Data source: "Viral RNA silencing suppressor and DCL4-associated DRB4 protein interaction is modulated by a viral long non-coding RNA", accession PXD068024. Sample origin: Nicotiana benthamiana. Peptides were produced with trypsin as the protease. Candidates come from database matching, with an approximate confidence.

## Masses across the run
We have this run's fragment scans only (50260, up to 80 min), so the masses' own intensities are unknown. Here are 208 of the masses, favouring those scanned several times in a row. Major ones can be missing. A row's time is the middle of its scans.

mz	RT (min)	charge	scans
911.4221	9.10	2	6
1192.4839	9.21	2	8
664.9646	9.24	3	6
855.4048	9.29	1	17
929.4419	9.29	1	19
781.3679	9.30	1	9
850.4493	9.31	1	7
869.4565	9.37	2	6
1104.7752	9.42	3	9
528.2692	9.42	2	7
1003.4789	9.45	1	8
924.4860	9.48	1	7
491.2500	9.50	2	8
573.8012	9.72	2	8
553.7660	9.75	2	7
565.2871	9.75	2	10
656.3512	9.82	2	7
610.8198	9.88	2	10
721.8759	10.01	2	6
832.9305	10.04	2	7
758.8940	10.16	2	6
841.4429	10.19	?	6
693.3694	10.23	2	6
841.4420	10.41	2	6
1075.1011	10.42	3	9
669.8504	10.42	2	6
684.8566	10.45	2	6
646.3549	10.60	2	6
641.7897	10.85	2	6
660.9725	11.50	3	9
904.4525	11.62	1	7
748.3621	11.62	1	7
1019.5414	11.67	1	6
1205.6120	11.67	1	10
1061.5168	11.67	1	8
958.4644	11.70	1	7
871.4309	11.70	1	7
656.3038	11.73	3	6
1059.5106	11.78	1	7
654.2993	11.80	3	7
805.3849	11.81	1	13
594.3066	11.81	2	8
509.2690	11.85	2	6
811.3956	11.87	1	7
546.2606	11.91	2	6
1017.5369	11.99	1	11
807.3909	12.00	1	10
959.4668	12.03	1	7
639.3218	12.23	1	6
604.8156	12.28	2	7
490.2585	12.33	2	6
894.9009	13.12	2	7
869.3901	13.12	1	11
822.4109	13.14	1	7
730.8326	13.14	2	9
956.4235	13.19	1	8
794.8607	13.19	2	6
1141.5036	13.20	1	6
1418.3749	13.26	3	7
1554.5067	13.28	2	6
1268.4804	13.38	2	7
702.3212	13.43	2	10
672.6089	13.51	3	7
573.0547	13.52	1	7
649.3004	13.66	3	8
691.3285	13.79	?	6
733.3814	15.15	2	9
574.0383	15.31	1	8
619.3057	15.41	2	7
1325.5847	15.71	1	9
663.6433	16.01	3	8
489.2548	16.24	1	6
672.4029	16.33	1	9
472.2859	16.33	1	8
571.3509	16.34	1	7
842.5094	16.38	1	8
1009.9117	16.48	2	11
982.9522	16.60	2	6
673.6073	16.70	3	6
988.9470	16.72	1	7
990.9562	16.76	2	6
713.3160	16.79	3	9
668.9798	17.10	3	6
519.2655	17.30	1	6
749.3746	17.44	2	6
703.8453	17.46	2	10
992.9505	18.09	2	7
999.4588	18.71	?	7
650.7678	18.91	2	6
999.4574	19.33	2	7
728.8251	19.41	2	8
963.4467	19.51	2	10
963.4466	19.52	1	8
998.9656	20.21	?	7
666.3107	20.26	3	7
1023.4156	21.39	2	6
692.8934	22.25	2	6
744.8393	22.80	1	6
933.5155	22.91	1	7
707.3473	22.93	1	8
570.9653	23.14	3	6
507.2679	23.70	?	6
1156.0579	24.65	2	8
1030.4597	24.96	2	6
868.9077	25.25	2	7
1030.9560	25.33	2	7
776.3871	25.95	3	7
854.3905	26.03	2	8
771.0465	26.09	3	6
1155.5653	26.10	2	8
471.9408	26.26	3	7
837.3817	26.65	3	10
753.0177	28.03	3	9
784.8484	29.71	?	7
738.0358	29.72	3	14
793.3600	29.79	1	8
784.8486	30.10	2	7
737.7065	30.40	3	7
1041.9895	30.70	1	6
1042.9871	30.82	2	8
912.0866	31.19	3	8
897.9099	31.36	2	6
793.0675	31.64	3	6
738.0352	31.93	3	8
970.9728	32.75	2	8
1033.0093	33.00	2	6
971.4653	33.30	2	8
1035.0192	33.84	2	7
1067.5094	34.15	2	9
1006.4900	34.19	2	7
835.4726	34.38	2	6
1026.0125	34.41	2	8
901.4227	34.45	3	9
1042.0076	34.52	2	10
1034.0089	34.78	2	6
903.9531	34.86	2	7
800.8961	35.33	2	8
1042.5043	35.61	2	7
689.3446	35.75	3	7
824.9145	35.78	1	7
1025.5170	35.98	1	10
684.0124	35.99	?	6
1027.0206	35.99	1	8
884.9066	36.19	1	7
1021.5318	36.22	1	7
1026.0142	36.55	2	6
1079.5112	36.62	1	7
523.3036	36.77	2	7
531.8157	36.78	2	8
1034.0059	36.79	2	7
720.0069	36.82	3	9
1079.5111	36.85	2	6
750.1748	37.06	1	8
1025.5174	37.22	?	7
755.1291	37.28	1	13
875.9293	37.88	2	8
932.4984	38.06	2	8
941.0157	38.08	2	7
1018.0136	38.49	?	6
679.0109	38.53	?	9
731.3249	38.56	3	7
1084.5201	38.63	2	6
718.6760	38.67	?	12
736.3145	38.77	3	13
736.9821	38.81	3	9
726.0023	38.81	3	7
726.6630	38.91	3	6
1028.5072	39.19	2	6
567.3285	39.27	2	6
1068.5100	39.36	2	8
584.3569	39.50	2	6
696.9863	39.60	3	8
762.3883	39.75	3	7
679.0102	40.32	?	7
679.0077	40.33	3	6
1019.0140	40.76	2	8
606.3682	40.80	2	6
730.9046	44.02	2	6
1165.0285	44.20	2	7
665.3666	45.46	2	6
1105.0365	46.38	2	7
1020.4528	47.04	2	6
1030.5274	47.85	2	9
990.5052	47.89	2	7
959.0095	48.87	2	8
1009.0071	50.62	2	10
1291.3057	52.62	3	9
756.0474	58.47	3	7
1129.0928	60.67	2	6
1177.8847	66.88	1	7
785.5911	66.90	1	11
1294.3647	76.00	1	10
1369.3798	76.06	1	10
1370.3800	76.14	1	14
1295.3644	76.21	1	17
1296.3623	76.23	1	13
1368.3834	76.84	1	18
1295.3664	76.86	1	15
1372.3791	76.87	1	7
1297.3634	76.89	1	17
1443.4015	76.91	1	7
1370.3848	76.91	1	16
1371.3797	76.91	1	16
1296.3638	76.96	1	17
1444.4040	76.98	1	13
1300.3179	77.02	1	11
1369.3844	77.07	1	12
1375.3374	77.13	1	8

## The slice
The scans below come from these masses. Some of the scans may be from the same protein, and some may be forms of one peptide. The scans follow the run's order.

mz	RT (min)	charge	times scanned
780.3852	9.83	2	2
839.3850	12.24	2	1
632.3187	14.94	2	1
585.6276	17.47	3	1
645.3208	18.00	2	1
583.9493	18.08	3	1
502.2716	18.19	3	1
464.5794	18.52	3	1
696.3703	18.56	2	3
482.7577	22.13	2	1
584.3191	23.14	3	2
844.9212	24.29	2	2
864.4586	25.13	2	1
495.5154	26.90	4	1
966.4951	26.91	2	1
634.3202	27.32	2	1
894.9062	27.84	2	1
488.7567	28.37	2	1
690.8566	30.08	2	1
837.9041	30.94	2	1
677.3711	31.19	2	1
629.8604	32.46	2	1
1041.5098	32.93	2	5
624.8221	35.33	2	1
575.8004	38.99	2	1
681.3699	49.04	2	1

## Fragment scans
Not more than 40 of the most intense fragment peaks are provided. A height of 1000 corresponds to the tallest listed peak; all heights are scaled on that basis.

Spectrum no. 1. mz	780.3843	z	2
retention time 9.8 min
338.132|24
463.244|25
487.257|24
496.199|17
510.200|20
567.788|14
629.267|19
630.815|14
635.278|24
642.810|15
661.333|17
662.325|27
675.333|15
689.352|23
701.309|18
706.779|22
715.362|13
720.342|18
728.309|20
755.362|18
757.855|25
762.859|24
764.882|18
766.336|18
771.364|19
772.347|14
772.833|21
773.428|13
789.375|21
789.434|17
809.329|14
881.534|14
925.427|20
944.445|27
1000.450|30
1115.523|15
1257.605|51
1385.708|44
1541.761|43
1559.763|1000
Hits:
* SSKPENEIDQVGTR (probable)
Peaks accounted for: 675.333 is y(6) | 1257.605 is y(11) | 1385.708 is y(12) | 772.347 is b(7) | 1000.450 is b(9) | 642.810 is b(12)++ | 1559.763 is precursor

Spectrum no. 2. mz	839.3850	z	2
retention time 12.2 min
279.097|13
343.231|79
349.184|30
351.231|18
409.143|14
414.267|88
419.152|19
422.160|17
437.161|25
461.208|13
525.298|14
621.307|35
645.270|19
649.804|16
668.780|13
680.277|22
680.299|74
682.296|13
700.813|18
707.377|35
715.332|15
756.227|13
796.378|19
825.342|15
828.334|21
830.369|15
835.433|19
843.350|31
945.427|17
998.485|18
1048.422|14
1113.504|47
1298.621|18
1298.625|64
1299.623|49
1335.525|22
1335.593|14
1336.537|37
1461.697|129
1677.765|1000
Hits:
* SEYGKDYEYEAPVK (secure)
Peaks accounted for: 343.231 is y(3) | 414.267 is y(4) | 835.433 is y(7) | 998.485 is y(8) | 1113.504 is y(9) | 621.307 is y(10)++ | 1298.625 is y(11) | 649.804 is y(11)++ | 1461.697 is y(12) | 437.161 is b(4) | 680.299 is b(6) | 843.350 is b(7) | 1335.525 is b(11) | 525.298 is y(5)-H2O | 419.152 is b(4)-H2O | 825.342 is b(7)-H2O | 830.369 is precursor-H2O++ | 1677.765 is precursor | 349.184 is internal YGK | 1299.623 is y(11) iso1

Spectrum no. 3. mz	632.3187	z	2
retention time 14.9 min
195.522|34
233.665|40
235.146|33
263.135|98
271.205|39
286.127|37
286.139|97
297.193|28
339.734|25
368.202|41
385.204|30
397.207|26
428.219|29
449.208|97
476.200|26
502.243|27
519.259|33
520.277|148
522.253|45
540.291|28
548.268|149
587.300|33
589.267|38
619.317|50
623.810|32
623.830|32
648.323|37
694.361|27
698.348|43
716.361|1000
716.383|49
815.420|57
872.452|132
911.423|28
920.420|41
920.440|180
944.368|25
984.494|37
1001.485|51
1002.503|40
Hits:
* VYEGVPPPYDK (secure)
Peaks accounted for: 522.253 is y(4) | 619.317 is y(5) | 716.361 is y(6) | 815.420 is y(7) | 872.452 is y(8) | 1001.485 is y(9) | 263.135 is b(2) | 449.208 is b(4) | 548.268 is b(5) | 1002.503 is b(9) | 698.348 is y(6)-H2O | 428.219 is y(8)-NH3++ | 984.494 is b(9)-H2O | 235.146 is a(2) | 520.277 is a(5) | 623.810 is precursor-NH3++ | 286.139 is internal EGV

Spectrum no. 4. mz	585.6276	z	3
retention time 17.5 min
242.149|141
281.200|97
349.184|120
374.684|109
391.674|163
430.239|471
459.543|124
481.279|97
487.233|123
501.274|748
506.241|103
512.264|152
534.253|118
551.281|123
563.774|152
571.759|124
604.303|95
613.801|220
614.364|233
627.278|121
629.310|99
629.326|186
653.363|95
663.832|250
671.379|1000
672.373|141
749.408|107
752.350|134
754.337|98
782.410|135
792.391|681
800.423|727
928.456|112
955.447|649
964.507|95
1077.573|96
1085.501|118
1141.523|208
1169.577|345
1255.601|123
Hits:
* GKLDSQYYEGIATGPR (probable)
Peaks accounted for: 430.239 is y(4) | 614.364 is y(6) | 671.379 is y(7) | 800.423 is y(8) | 563.774 is y(10)++ | 501.274 is b(5) | 629.326 is b(6) | 792.391 is b(7) | 955.447 is b(8) | 1141.523 is b(10) | 653.363 is y(7)-H2O | 782.410 is y(8)-H2O | 281.200 is b(3)-H2O | 242.149 is internal GIA

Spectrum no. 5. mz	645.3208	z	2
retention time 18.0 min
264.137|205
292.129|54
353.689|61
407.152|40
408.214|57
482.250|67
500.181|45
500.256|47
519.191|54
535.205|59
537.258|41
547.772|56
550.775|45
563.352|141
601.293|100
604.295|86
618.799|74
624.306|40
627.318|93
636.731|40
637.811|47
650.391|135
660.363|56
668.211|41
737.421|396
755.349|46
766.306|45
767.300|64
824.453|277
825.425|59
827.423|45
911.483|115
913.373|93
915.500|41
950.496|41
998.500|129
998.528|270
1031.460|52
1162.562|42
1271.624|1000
Hits:
* QYSSSSSGFVIK (secure)
Peaks accounted for: 563.352 is y(5) | 650.391 is y(6) | 737.421 is y(7) | 824.453 is y(8) | 911.483 is y(9) | 998.528 is y(10) | 292.129 is b(2) | 766.306 is b(8)-H2O | 913.373 is b(9)-H2O | 264.137 is a(2)

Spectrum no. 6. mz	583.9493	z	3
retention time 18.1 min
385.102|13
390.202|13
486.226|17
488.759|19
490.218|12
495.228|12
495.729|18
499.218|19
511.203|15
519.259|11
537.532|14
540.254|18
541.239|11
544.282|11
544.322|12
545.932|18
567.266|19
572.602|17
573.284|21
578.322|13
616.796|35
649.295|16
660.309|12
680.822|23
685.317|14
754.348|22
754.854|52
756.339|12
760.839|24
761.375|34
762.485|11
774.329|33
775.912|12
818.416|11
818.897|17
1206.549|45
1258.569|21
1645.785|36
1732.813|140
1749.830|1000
Hits:
* NKFEELSKDDYFSK (probable)
Peaks accounted for: 544.282 is y(4) | 774.329 is y(6) | 495.228 is y(8)++ | 680.822 is y(11)++ | 754.348 is y(12)++ | 545.932 is y(13)+++ | 519.259 is b(4) | 761.375 is b(6) | 488.759 is b(8)++ | 1206.549 is b(10) | 685.317 is b(11)++ | 486.226 is y(8)-H2O++ | 1749.830 is precursor

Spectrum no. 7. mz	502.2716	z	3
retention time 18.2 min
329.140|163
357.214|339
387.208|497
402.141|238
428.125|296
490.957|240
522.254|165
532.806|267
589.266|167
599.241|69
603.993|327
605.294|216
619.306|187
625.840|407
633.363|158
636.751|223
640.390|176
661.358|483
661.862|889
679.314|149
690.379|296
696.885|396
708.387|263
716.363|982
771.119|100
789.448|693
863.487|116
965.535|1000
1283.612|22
Against scan 3, this peptide measures about 241.17 Da heavier. The peaks in common include that scan's y(4), y(5) and y(6). Moved by the same mass: that scan's b(4) to 690.379 (b(6) here), b(5) to 789.448 (b(7) here).
Hits:
* LKVYEGVPPPYDK (probable)
Peaks accounted for: 522.254 is y(4) | 619.306 is y(5) | 716.363 is y(6) | 633.363 is b(5) | 690.379 is b(6) | 789.448 is b(7) | 965.535 is b(9)-H2O

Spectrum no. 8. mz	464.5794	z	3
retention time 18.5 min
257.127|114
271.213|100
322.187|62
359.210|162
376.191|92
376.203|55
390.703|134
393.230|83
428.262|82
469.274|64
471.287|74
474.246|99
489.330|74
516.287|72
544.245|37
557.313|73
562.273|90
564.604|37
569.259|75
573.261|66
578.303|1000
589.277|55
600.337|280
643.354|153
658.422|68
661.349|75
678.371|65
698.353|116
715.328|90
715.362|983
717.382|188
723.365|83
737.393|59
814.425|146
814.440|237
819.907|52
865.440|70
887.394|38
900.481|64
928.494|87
Hits:
* KGITAEDVNAAFR (secure)
Peaks accounted for: 322.187 is y(2) | 393.230 is y(3) | 578.303 is y(5) | 471.287 is b(5) | 600.337 is b(6) | 715.362 is b(7) | 814.425 is b(8) | 376.203 is y(3)-NH3 | 271.213 is a(3)

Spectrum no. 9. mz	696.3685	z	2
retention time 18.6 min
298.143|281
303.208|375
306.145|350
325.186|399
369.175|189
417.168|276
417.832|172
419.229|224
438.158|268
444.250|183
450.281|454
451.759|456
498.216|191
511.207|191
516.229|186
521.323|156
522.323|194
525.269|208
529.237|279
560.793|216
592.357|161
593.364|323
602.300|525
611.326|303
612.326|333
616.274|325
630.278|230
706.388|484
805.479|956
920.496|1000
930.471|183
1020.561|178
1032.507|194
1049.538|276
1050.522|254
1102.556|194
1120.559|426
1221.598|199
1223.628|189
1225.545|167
Hits:
* GITAEDVNAAFRK (secure)
Peaks accounted for: 303.208 is y(2) | 450.281 is y(3) | 521.323 is y(4) | 592.357 is y(5) | 706.388 is y(6) | 805.479 is y(7) | 920.496 is y(8) | 1049.538 is y(9) | 525.269 is y(9)++ | 1120.559 is y(10) | 560.793 is y(10)++ | 1221.598 is y(11) | 611.326 is y(11)++ | 1032.507 is y(9)-NH3 | 1102.556 is y(10)-H2O | 602.300 is y(11)-H2O++ | 325.186 is b(4)-H2O

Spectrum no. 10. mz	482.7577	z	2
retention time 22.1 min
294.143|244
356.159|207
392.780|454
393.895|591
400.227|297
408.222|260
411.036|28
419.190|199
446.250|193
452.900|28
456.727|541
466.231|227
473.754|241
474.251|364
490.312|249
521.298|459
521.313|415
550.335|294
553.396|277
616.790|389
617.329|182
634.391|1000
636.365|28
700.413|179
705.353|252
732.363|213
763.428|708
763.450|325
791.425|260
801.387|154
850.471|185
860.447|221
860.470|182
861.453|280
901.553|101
Hits:
* NSEILNFK (secure)
Peaks accounted for: 408.222 is y(3) | 521.313 is y(4) | 634.391 is y(5) | 763.428 is y(6) | 850.471 is y(7) | 801.387 is b(7)-NH3 | 473.754 is precursor-H2O++ | 474.251 is precursor-NH3++

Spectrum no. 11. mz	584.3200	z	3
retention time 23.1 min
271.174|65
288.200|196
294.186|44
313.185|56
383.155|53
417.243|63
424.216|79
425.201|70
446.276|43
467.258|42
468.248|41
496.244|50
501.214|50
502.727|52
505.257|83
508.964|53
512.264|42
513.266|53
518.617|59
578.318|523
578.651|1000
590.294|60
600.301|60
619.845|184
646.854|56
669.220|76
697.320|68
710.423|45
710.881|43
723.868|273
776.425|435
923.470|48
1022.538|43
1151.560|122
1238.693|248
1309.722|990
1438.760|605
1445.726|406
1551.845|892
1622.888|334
Hits:
* QAIEASDAVRPIPDIR (secure)
Peaks accounted for: 288.200 is y(2) | 710.423 is y(6) | 1238.693 is y(11) | 619.845 is y(11)++ | 1309.722 is y(12) | 1438.760 is y(13) | 1551.845 is y(14) | 776.425 is y(14)++ | 1622.888 is y(15) | 313.185 is b(3) | 513.266 is b(5) | 600.301 is b(6) | 271.174 is y(2)-NH3 | 646.854 is y(12)-NH3++ | 710.881 is y(13)-H2O++ | 424.216 is b(4)-H2O | 425.201 is b(4)-NH3 | 496.244 is b(5)-NH3 | 697.320 is b(7)-H2O | 512.264 is b(10)-H2O++ | 1445.726 is b(14)-H2O | 723.868 is b(14)-NH3++ | 578.318 is precursor-H2O+++ | 578.651 is precursor-NH3+++

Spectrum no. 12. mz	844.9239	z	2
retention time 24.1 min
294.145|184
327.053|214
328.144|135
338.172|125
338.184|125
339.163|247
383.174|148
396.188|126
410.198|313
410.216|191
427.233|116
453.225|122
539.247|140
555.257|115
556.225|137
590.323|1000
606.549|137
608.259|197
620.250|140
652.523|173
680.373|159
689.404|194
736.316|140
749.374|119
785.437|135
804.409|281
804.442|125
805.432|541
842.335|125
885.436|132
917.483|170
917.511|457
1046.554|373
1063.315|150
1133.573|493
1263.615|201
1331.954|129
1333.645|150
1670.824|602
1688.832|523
Hits:
* QNIAESEIDVTSNIR (secure)
Peaks accounted for: 590.323 is y(5) | 689.404 is y(6) | 804.409 is y(7) | 917.511 is y(8) | 1046.554 is y(9) | 1133.573 is y(10) | 1333.645 is y(12) | 427.233 is b(4) | 885.436 is b(8) | 338.184 is b(3)-H2O | 339.163 is b(3)-NH3 | 410.198 is b(4)-NH3 | 539.247 is b(5)-NH3

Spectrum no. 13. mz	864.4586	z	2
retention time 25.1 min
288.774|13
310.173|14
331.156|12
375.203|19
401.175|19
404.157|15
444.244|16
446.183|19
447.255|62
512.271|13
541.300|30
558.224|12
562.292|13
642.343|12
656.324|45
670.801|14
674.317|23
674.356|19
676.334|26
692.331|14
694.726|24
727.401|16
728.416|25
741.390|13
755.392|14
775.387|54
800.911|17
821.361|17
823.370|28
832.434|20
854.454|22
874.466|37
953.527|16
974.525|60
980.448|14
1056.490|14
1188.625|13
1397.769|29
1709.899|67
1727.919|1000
Hits:
* KDSPLDVVVVNDSGGVK (secure)
Peaks accounted for: 447.255 is y(5) | 562.292 is y(6) | 676.334 is y(7) | 775.387 is y(8) | 874.466 is y(9) | 1397.769 is y(14) | 331.156 is b(3) | 541.300 is b(5) | 656.324 is b(6) | 755.392 is b(7) | 854.454 is b(8) | 953.527 is b(9) | 642.343 is y(13)-NH3++ | 727.401 is a(7) | 1727.919 is precursor

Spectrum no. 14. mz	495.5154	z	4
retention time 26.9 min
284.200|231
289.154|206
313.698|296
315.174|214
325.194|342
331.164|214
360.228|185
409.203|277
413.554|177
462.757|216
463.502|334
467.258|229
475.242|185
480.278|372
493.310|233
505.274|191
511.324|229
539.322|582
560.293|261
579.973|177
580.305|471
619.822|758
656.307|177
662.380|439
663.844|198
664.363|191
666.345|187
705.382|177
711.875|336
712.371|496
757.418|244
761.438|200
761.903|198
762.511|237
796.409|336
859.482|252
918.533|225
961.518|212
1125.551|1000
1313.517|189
Hits:
* EISKVPSLSDKWEIYGK (probable)
Peaks accounted for: 480.278 is y(4) | 1125.551 is y(9) | 619.822 is y(10)++ | 413.554 is y(10)+++ | 711.875 is y(12)++ | 539.322 is b(5)-H2O | 462.757 is b(9)-NH3++ | 712.371 is y(12)++ iso1

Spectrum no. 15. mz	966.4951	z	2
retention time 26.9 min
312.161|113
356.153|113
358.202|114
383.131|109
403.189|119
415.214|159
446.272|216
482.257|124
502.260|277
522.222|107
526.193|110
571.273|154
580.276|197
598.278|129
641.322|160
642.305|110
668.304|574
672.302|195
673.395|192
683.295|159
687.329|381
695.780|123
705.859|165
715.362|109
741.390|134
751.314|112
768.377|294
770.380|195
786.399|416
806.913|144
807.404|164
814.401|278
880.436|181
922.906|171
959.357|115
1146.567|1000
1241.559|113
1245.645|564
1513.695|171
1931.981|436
Hits:
* TAELSNAVSEQENILASR (probable)
Peaks accounted for: 446.272 is y(4) | 673.395 is y(6) | 1146.567 is y(10) | 1245.645 is y(11) | 880.436 is y(16)++ | 415.214 is b(4) | 502.260 is b(5) | 687.329 is b(7) | 786.399 is b(8) | 806.913 is y(15)-H2O++ | 807.404 is y(15)-NH3++ | 598.278 is b(6)-H2O | 768.377 is b(8)-H2O | 1241.559 is b(12)-H2O

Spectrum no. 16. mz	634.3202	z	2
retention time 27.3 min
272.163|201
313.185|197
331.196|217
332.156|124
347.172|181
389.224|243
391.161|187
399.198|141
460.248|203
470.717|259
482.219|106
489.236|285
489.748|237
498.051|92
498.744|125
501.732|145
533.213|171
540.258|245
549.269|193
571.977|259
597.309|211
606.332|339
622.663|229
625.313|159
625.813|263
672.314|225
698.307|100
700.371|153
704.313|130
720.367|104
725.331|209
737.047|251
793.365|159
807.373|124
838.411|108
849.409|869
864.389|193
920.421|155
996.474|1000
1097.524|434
Hits:
* GITFENFAGPSK (secure)
Peaks accounted for: 331.196 is y(3) | 606.332 is y(6) | 720.367 is y(7) | 849.409 is y(8) | 996.474 is y(9) | 498.744 is y(9)++ | 1097.524 is y(10) | 549.269 is y(10)++ | 272.163 is b(3) | 313.185 is y(3)-H2O | 540.258 is y(10)-H2O++ | 920.421 is b(9)-NH3 | 625.313 is precursor-H2O++ | 625.813 is precursor-NH3++ | 391.161 is internal FEN

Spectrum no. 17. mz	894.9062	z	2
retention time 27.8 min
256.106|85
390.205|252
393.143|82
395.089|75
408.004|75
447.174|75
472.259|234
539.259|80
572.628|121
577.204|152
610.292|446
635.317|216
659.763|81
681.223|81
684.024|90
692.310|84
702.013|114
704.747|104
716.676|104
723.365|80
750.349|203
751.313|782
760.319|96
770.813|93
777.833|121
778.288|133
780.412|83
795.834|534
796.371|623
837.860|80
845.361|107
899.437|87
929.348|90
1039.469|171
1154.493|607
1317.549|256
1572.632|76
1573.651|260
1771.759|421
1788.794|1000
Hits:
* VVAW[Oxidation]YDNEWGYSQR (probable)
Peaks accounted for: 390.205 is y(3) | 610.292 is y(5) | 796.371 is y(6) | 1039.469 is y(8) | 1154.493 is y(9) | 1317.549 is y(10) | 760.319 is y(11)++ | 795.834 is y(12)++ | 845.361 is y(13)++ | 472.259 is b(4) | 635.317 is b(5) | 750.349 is b(6) | 751.313 is y(11)-H2O++ | 1572.632 is y(12)-H2O | 1573.651 is y(12)-NH3 | 1788.794 is precursor | 393.143 is internal YDN

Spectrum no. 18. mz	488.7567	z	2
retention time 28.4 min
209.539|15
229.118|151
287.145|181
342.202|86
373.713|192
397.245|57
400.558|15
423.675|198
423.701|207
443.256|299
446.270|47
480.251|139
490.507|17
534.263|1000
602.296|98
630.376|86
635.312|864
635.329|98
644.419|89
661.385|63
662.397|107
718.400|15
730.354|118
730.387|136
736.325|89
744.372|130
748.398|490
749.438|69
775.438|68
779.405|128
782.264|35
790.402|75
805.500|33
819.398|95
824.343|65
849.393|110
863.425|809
Hits:
* IDLTPFRD (secure)
Peaks accounted for: 534.263 is y(4) | 635.312 is y(5) | 748.398 is y(6) | 863.425 is y(7) | 229.118 is b(2) | 342.202 is b(3) | 730.387 is y(6)-H2O | 423.701 is y(7)-NH3++

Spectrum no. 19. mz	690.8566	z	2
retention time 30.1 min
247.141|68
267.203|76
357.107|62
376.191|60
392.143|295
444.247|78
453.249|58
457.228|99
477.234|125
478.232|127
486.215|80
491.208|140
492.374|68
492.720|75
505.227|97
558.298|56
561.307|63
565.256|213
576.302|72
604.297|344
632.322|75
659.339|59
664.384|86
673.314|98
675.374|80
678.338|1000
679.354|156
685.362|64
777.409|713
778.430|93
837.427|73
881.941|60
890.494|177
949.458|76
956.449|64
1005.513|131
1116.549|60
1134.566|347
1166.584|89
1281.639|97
Hits:
* VFEDLVLSDTSR (secure)
Peaks accounted for: 478.232 is y(4) | 565.256 is y(5) | 678.338 is y(6) | 777.409 is y(7) | 890.494 is y(8) | 1005.513 is y(9) | 1134.566 is y(10) | 1281.639 is y(11) | 247.141 is b(2) | 376.191 is b(3) | 491.208 is b(4) | 604.297 is b(5) | 1116.549 is y(10)-H2O | 632.322 is y(11)-H2O++ | 685.362 is b(6)-H2O | 576.302 is a(5) | 392.143 is internal FED | 457.228 is internal EDLV | 505.227 is internal FEDL

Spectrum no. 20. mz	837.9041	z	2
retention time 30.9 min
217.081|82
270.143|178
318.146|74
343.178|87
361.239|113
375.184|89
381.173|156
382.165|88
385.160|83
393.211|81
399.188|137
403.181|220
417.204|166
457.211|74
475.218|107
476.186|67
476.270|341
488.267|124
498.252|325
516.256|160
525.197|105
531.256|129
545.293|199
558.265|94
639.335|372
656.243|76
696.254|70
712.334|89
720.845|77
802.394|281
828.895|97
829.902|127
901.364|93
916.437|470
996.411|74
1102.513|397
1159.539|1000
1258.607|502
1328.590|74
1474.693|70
Hits:
* LSSEVGWNYYDTIK (secure)
Peaks accounted for: 361.239 is y(3) | 476.270 is y(4) | 639.335 is y(5) | 802.394 is y(6) | 916.437 is y(7) | 1102.513 is y(8) | 1159.539 is y(9) | 1258.607 is y(10) | 1474.693 is y(12) | 417.204 is b(4) | 270.143 is b(3)-H2O | 399.188 is b(4)-H2O | 498.252 is b(5)-H2O | 828.895 is precursor-H2O++ | 217.081 is internal SE | 343.178 is internal VGW | 403.181 is internal SSEV

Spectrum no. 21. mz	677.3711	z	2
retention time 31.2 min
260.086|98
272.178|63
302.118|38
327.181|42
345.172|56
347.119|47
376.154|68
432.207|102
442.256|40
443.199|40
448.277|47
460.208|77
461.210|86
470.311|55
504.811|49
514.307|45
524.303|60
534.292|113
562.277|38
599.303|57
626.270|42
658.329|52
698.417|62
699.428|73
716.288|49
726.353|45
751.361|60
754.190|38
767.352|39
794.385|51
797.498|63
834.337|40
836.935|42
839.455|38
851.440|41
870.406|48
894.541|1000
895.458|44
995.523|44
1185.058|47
Hits:
* SSGDLPVEVVVPR (probable)
Peaks accounted for: 470.311 is y(4) | 698.417 is y(6) | 797.498 is y(7) | 894.541 is y(8) | 347.119 is b(4) | 460.208 is b(5) | 767.352 is b(8)-H2O | 432.207 is a(5) | 260.086 is internal SGD

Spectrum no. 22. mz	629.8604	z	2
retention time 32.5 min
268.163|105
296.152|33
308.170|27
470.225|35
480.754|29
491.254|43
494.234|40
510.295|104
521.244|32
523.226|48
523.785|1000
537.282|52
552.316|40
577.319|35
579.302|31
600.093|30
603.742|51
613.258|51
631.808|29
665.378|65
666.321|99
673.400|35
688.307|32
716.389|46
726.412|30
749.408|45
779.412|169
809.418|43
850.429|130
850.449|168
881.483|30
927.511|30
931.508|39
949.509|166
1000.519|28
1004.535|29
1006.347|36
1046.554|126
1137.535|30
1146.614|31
Hits:
* LVPVALEGSAFR (secure)
Peaks accounted for: 537.282 is y(5) | 666.321 is y(6) | 779.412 is y(7) | 850.449 is y(8) | 949.509 is y(9) | 1046.554 is y(10) | 523.785 is y(10)++ | 931.508 is y(9)-H2O | 510.295 is internal PVALE

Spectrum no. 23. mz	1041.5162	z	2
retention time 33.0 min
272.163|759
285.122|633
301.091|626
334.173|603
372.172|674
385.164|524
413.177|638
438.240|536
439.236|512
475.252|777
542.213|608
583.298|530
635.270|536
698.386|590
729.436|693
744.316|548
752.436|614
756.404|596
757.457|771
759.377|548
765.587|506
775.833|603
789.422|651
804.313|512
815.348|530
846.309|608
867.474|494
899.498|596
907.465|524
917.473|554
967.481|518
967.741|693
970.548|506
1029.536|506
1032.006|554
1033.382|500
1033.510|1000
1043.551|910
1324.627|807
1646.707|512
Hits: none found

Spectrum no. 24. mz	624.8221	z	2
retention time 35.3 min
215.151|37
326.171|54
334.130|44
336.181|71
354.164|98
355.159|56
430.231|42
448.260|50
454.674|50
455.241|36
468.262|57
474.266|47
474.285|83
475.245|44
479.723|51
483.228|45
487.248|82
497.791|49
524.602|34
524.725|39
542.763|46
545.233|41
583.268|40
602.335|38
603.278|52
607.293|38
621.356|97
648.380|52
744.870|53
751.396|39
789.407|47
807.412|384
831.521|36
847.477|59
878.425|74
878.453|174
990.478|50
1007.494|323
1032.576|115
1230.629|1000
Hits:
* QIEAGEFLWR (secure)
Peaks accounted for: 474.285 is y(3) | 621.356 is y(4) | 807.412 is y(6) | 878.453 is y(7) | 1007.494 is y(8) | 789.407 is y(6)-H2O | 990.478 is y(8)-NH3 | 354.164 is b(3)-NH3

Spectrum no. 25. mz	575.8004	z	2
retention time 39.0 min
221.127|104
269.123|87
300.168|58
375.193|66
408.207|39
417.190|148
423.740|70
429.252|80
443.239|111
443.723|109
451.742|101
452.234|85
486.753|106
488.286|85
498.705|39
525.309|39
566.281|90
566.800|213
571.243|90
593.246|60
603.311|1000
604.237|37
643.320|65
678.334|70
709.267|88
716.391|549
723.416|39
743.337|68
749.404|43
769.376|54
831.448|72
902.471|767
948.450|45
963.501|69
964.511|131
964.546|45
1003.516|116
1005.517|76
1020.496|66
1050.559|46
Hits:
* FTWIDLAER (secure)
Peaks accounted for: 375.193 is y(3) | 488.286 is y(4) | 603.311 is y(5) | 716.391 is y(6) | 902.471 is y(7) | 451.742 is y(7)++ | 1003.516 is y(8) | 417.190 is b(3)-H2O | 221.127 is a(2) | 566.800 is precursor-H2O++ | 300.168 is internal WI

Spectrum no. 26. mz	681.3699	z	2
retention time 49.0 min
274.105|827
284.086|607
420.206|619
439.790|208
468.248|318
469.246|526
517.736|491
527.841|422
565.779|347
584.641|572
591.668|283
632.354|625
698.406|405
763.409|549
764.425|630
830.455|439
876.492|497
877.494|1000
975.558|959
Hits:
* SADIVLMVLDASK (secure)
Peaks accounted for: 420.206 is y(4) | 632.354 is y(6) | 763.409 is y(7) | 876.492 is y(8) | 975.558 is y(9) | 274.105 is b(3) | 468.248 is b(5)-H2O

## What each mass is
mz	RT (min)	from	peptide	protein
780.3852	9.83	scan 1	SSKPENEIDQVGTR	Microtubule-associated protein TORTIFOLIA1 (A0A1U7YA26)
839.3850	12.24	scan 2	SEYGKDYEYEAPVK	Protease Do-like 9 (A0A1U7XTB3)
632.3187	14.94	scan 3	VYEGVPPPYDK	60S ribosomal protein L13a-4 (A0A1U7VGN7)
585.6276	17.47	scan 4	GKLDSQYYEGIATGPR	SCI1A (or a close relative)
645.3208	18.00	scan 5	QYSSSSSGFVIK	Protease Do-like 9 (A0A1U7XTB3)
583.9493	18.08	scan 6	NKFEELSKDDYFSK	SCI1A (or a close relative)
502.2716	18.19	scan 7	LKVYEGVPPPYDK	60S ribosomal protein L13a-4 (A0A1U7VGN7)
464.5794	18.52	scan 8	KGITAEDVNAAFR	GAPB
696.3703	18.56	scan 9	GITAEDVNAAFRK	GAPB
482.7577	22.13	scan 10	NSEILNFK	Protease Do-like 9 (A0A1U7XTB3)
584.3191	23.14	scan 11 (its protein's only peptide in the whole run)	QAIEASDAVRPIPDIR	50S ribosomal protein L19, chloroplastic-like (A0A1U7WUM5) (rests on one peptide)
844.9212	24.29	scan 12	QNIAESEIDVTSNIR	methionine S-methyltransferase (A0A1U7XZH9)
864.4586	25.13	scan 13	KDSPLDVVVVNDSGGVK	GAPB
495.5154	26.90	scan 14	EISKVPSLSDKWEIYGK	rps14
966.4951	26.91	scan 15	TAELSNAVSEQENILASR	methionine S-methyltransferase (A0A1U7XZH9)
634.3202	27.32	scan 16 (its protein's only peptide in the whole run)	GITFENFAGPSK	Pectinesterase (A0A1U7VH45) (rests on one peptide)
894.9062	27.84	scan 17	VVAW[Oxidation]YDNEWGYSQR	GAPB
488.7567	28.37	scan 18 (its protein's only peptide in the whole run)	IDLTPFRD	3-deoxy-8-phosphooctulonate synthase (A0A1S4CUN3) (rests on one peptide)
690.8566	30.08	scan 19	VFEDLVLSDTSR	Peroxisomal fatty acid beta-oxidation multifunctional protein AIM1 (A0A1U7YXW9)
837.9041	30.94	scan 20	LSSEVGWNYYDTIK	60S ribosomal protein L13a-4 (A0A1U7VGN7)
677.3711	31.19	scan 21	SSGDLPVEVVVPR	Microtubule-associated protein TORTIFOLIA1 (A0A1U7YA26)
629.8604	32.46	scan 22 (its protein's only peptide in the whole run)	LVPVALEGSAFR	ATP-dependent zinc metalloprotease FTSH 5, chloroplastic-like (A0A1U7W6T7) (rests on one peptide)
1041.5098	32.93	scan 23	not assigned	-
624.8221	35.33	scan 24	QIEAGEFLWR	Argininosuccinate lyase, chloroplastic-like (A0A1U7XWD9)
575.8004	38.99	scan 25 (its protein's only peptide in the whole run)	FTWIDLAER	Chloride channel protein (A0A1U7V924) (rests on one peptide)
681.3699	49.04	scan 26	SADIVLMVLDASK	Developmentally-regulated G-protein 2 (A0A1U7WXK6)

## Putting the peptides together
- Scans 1 and 21: 2 peptides of Microtubule-associated protein TORTIFOLIA1 (LOC104245938, A0A1U7YA26, Nicotiana sylvestris). These scans cover residues 364-376 and 618-631 of its 844 residues.
- Scans 2, 5 and 10: 3 peptides of Protease Do-like 9 (LOC104240973, A0A1U7XTB3, Nicotiana sylvestris). These scans cover residues 135-146, 410-417 and 456-469 of its 575 residues.
- Scans 3, 7 and 20: 3 peptides of 60S ribosomal protein L13a-4 (LOC104217057, A0A1U7VGN7, Nicotiana sylvestris). These scans cover residues 107-119 and 146-159 of its 206 residues.
- Scans 4 and 6: 2 peptides of Style cell-cycle inhibitor 1-A (SCI1A, A0A1S4AX27, Nicotiana tabacum). These scans cover residues 79-92 and 130-145 of its 154 residues. Each could also come from a close relative.
- Scans 8, 9, 13 and 17: 4 peptides of Glyceraldehyde-3-phosphate dehydrogenase B, chloroplastic (GAPB, P09044, Nicotiana tabacum). These scans cover residues 77-93, 307-320 and 366-379 of its 438 residues.
- Scans 12 and 15: 2 peptides of methionine S-methyltransferase (LOC104242875, A0A1U7XZH9, Nicotiana sylvestris). These scans cover residues 727-741 and 961-978 of its 1083 residues.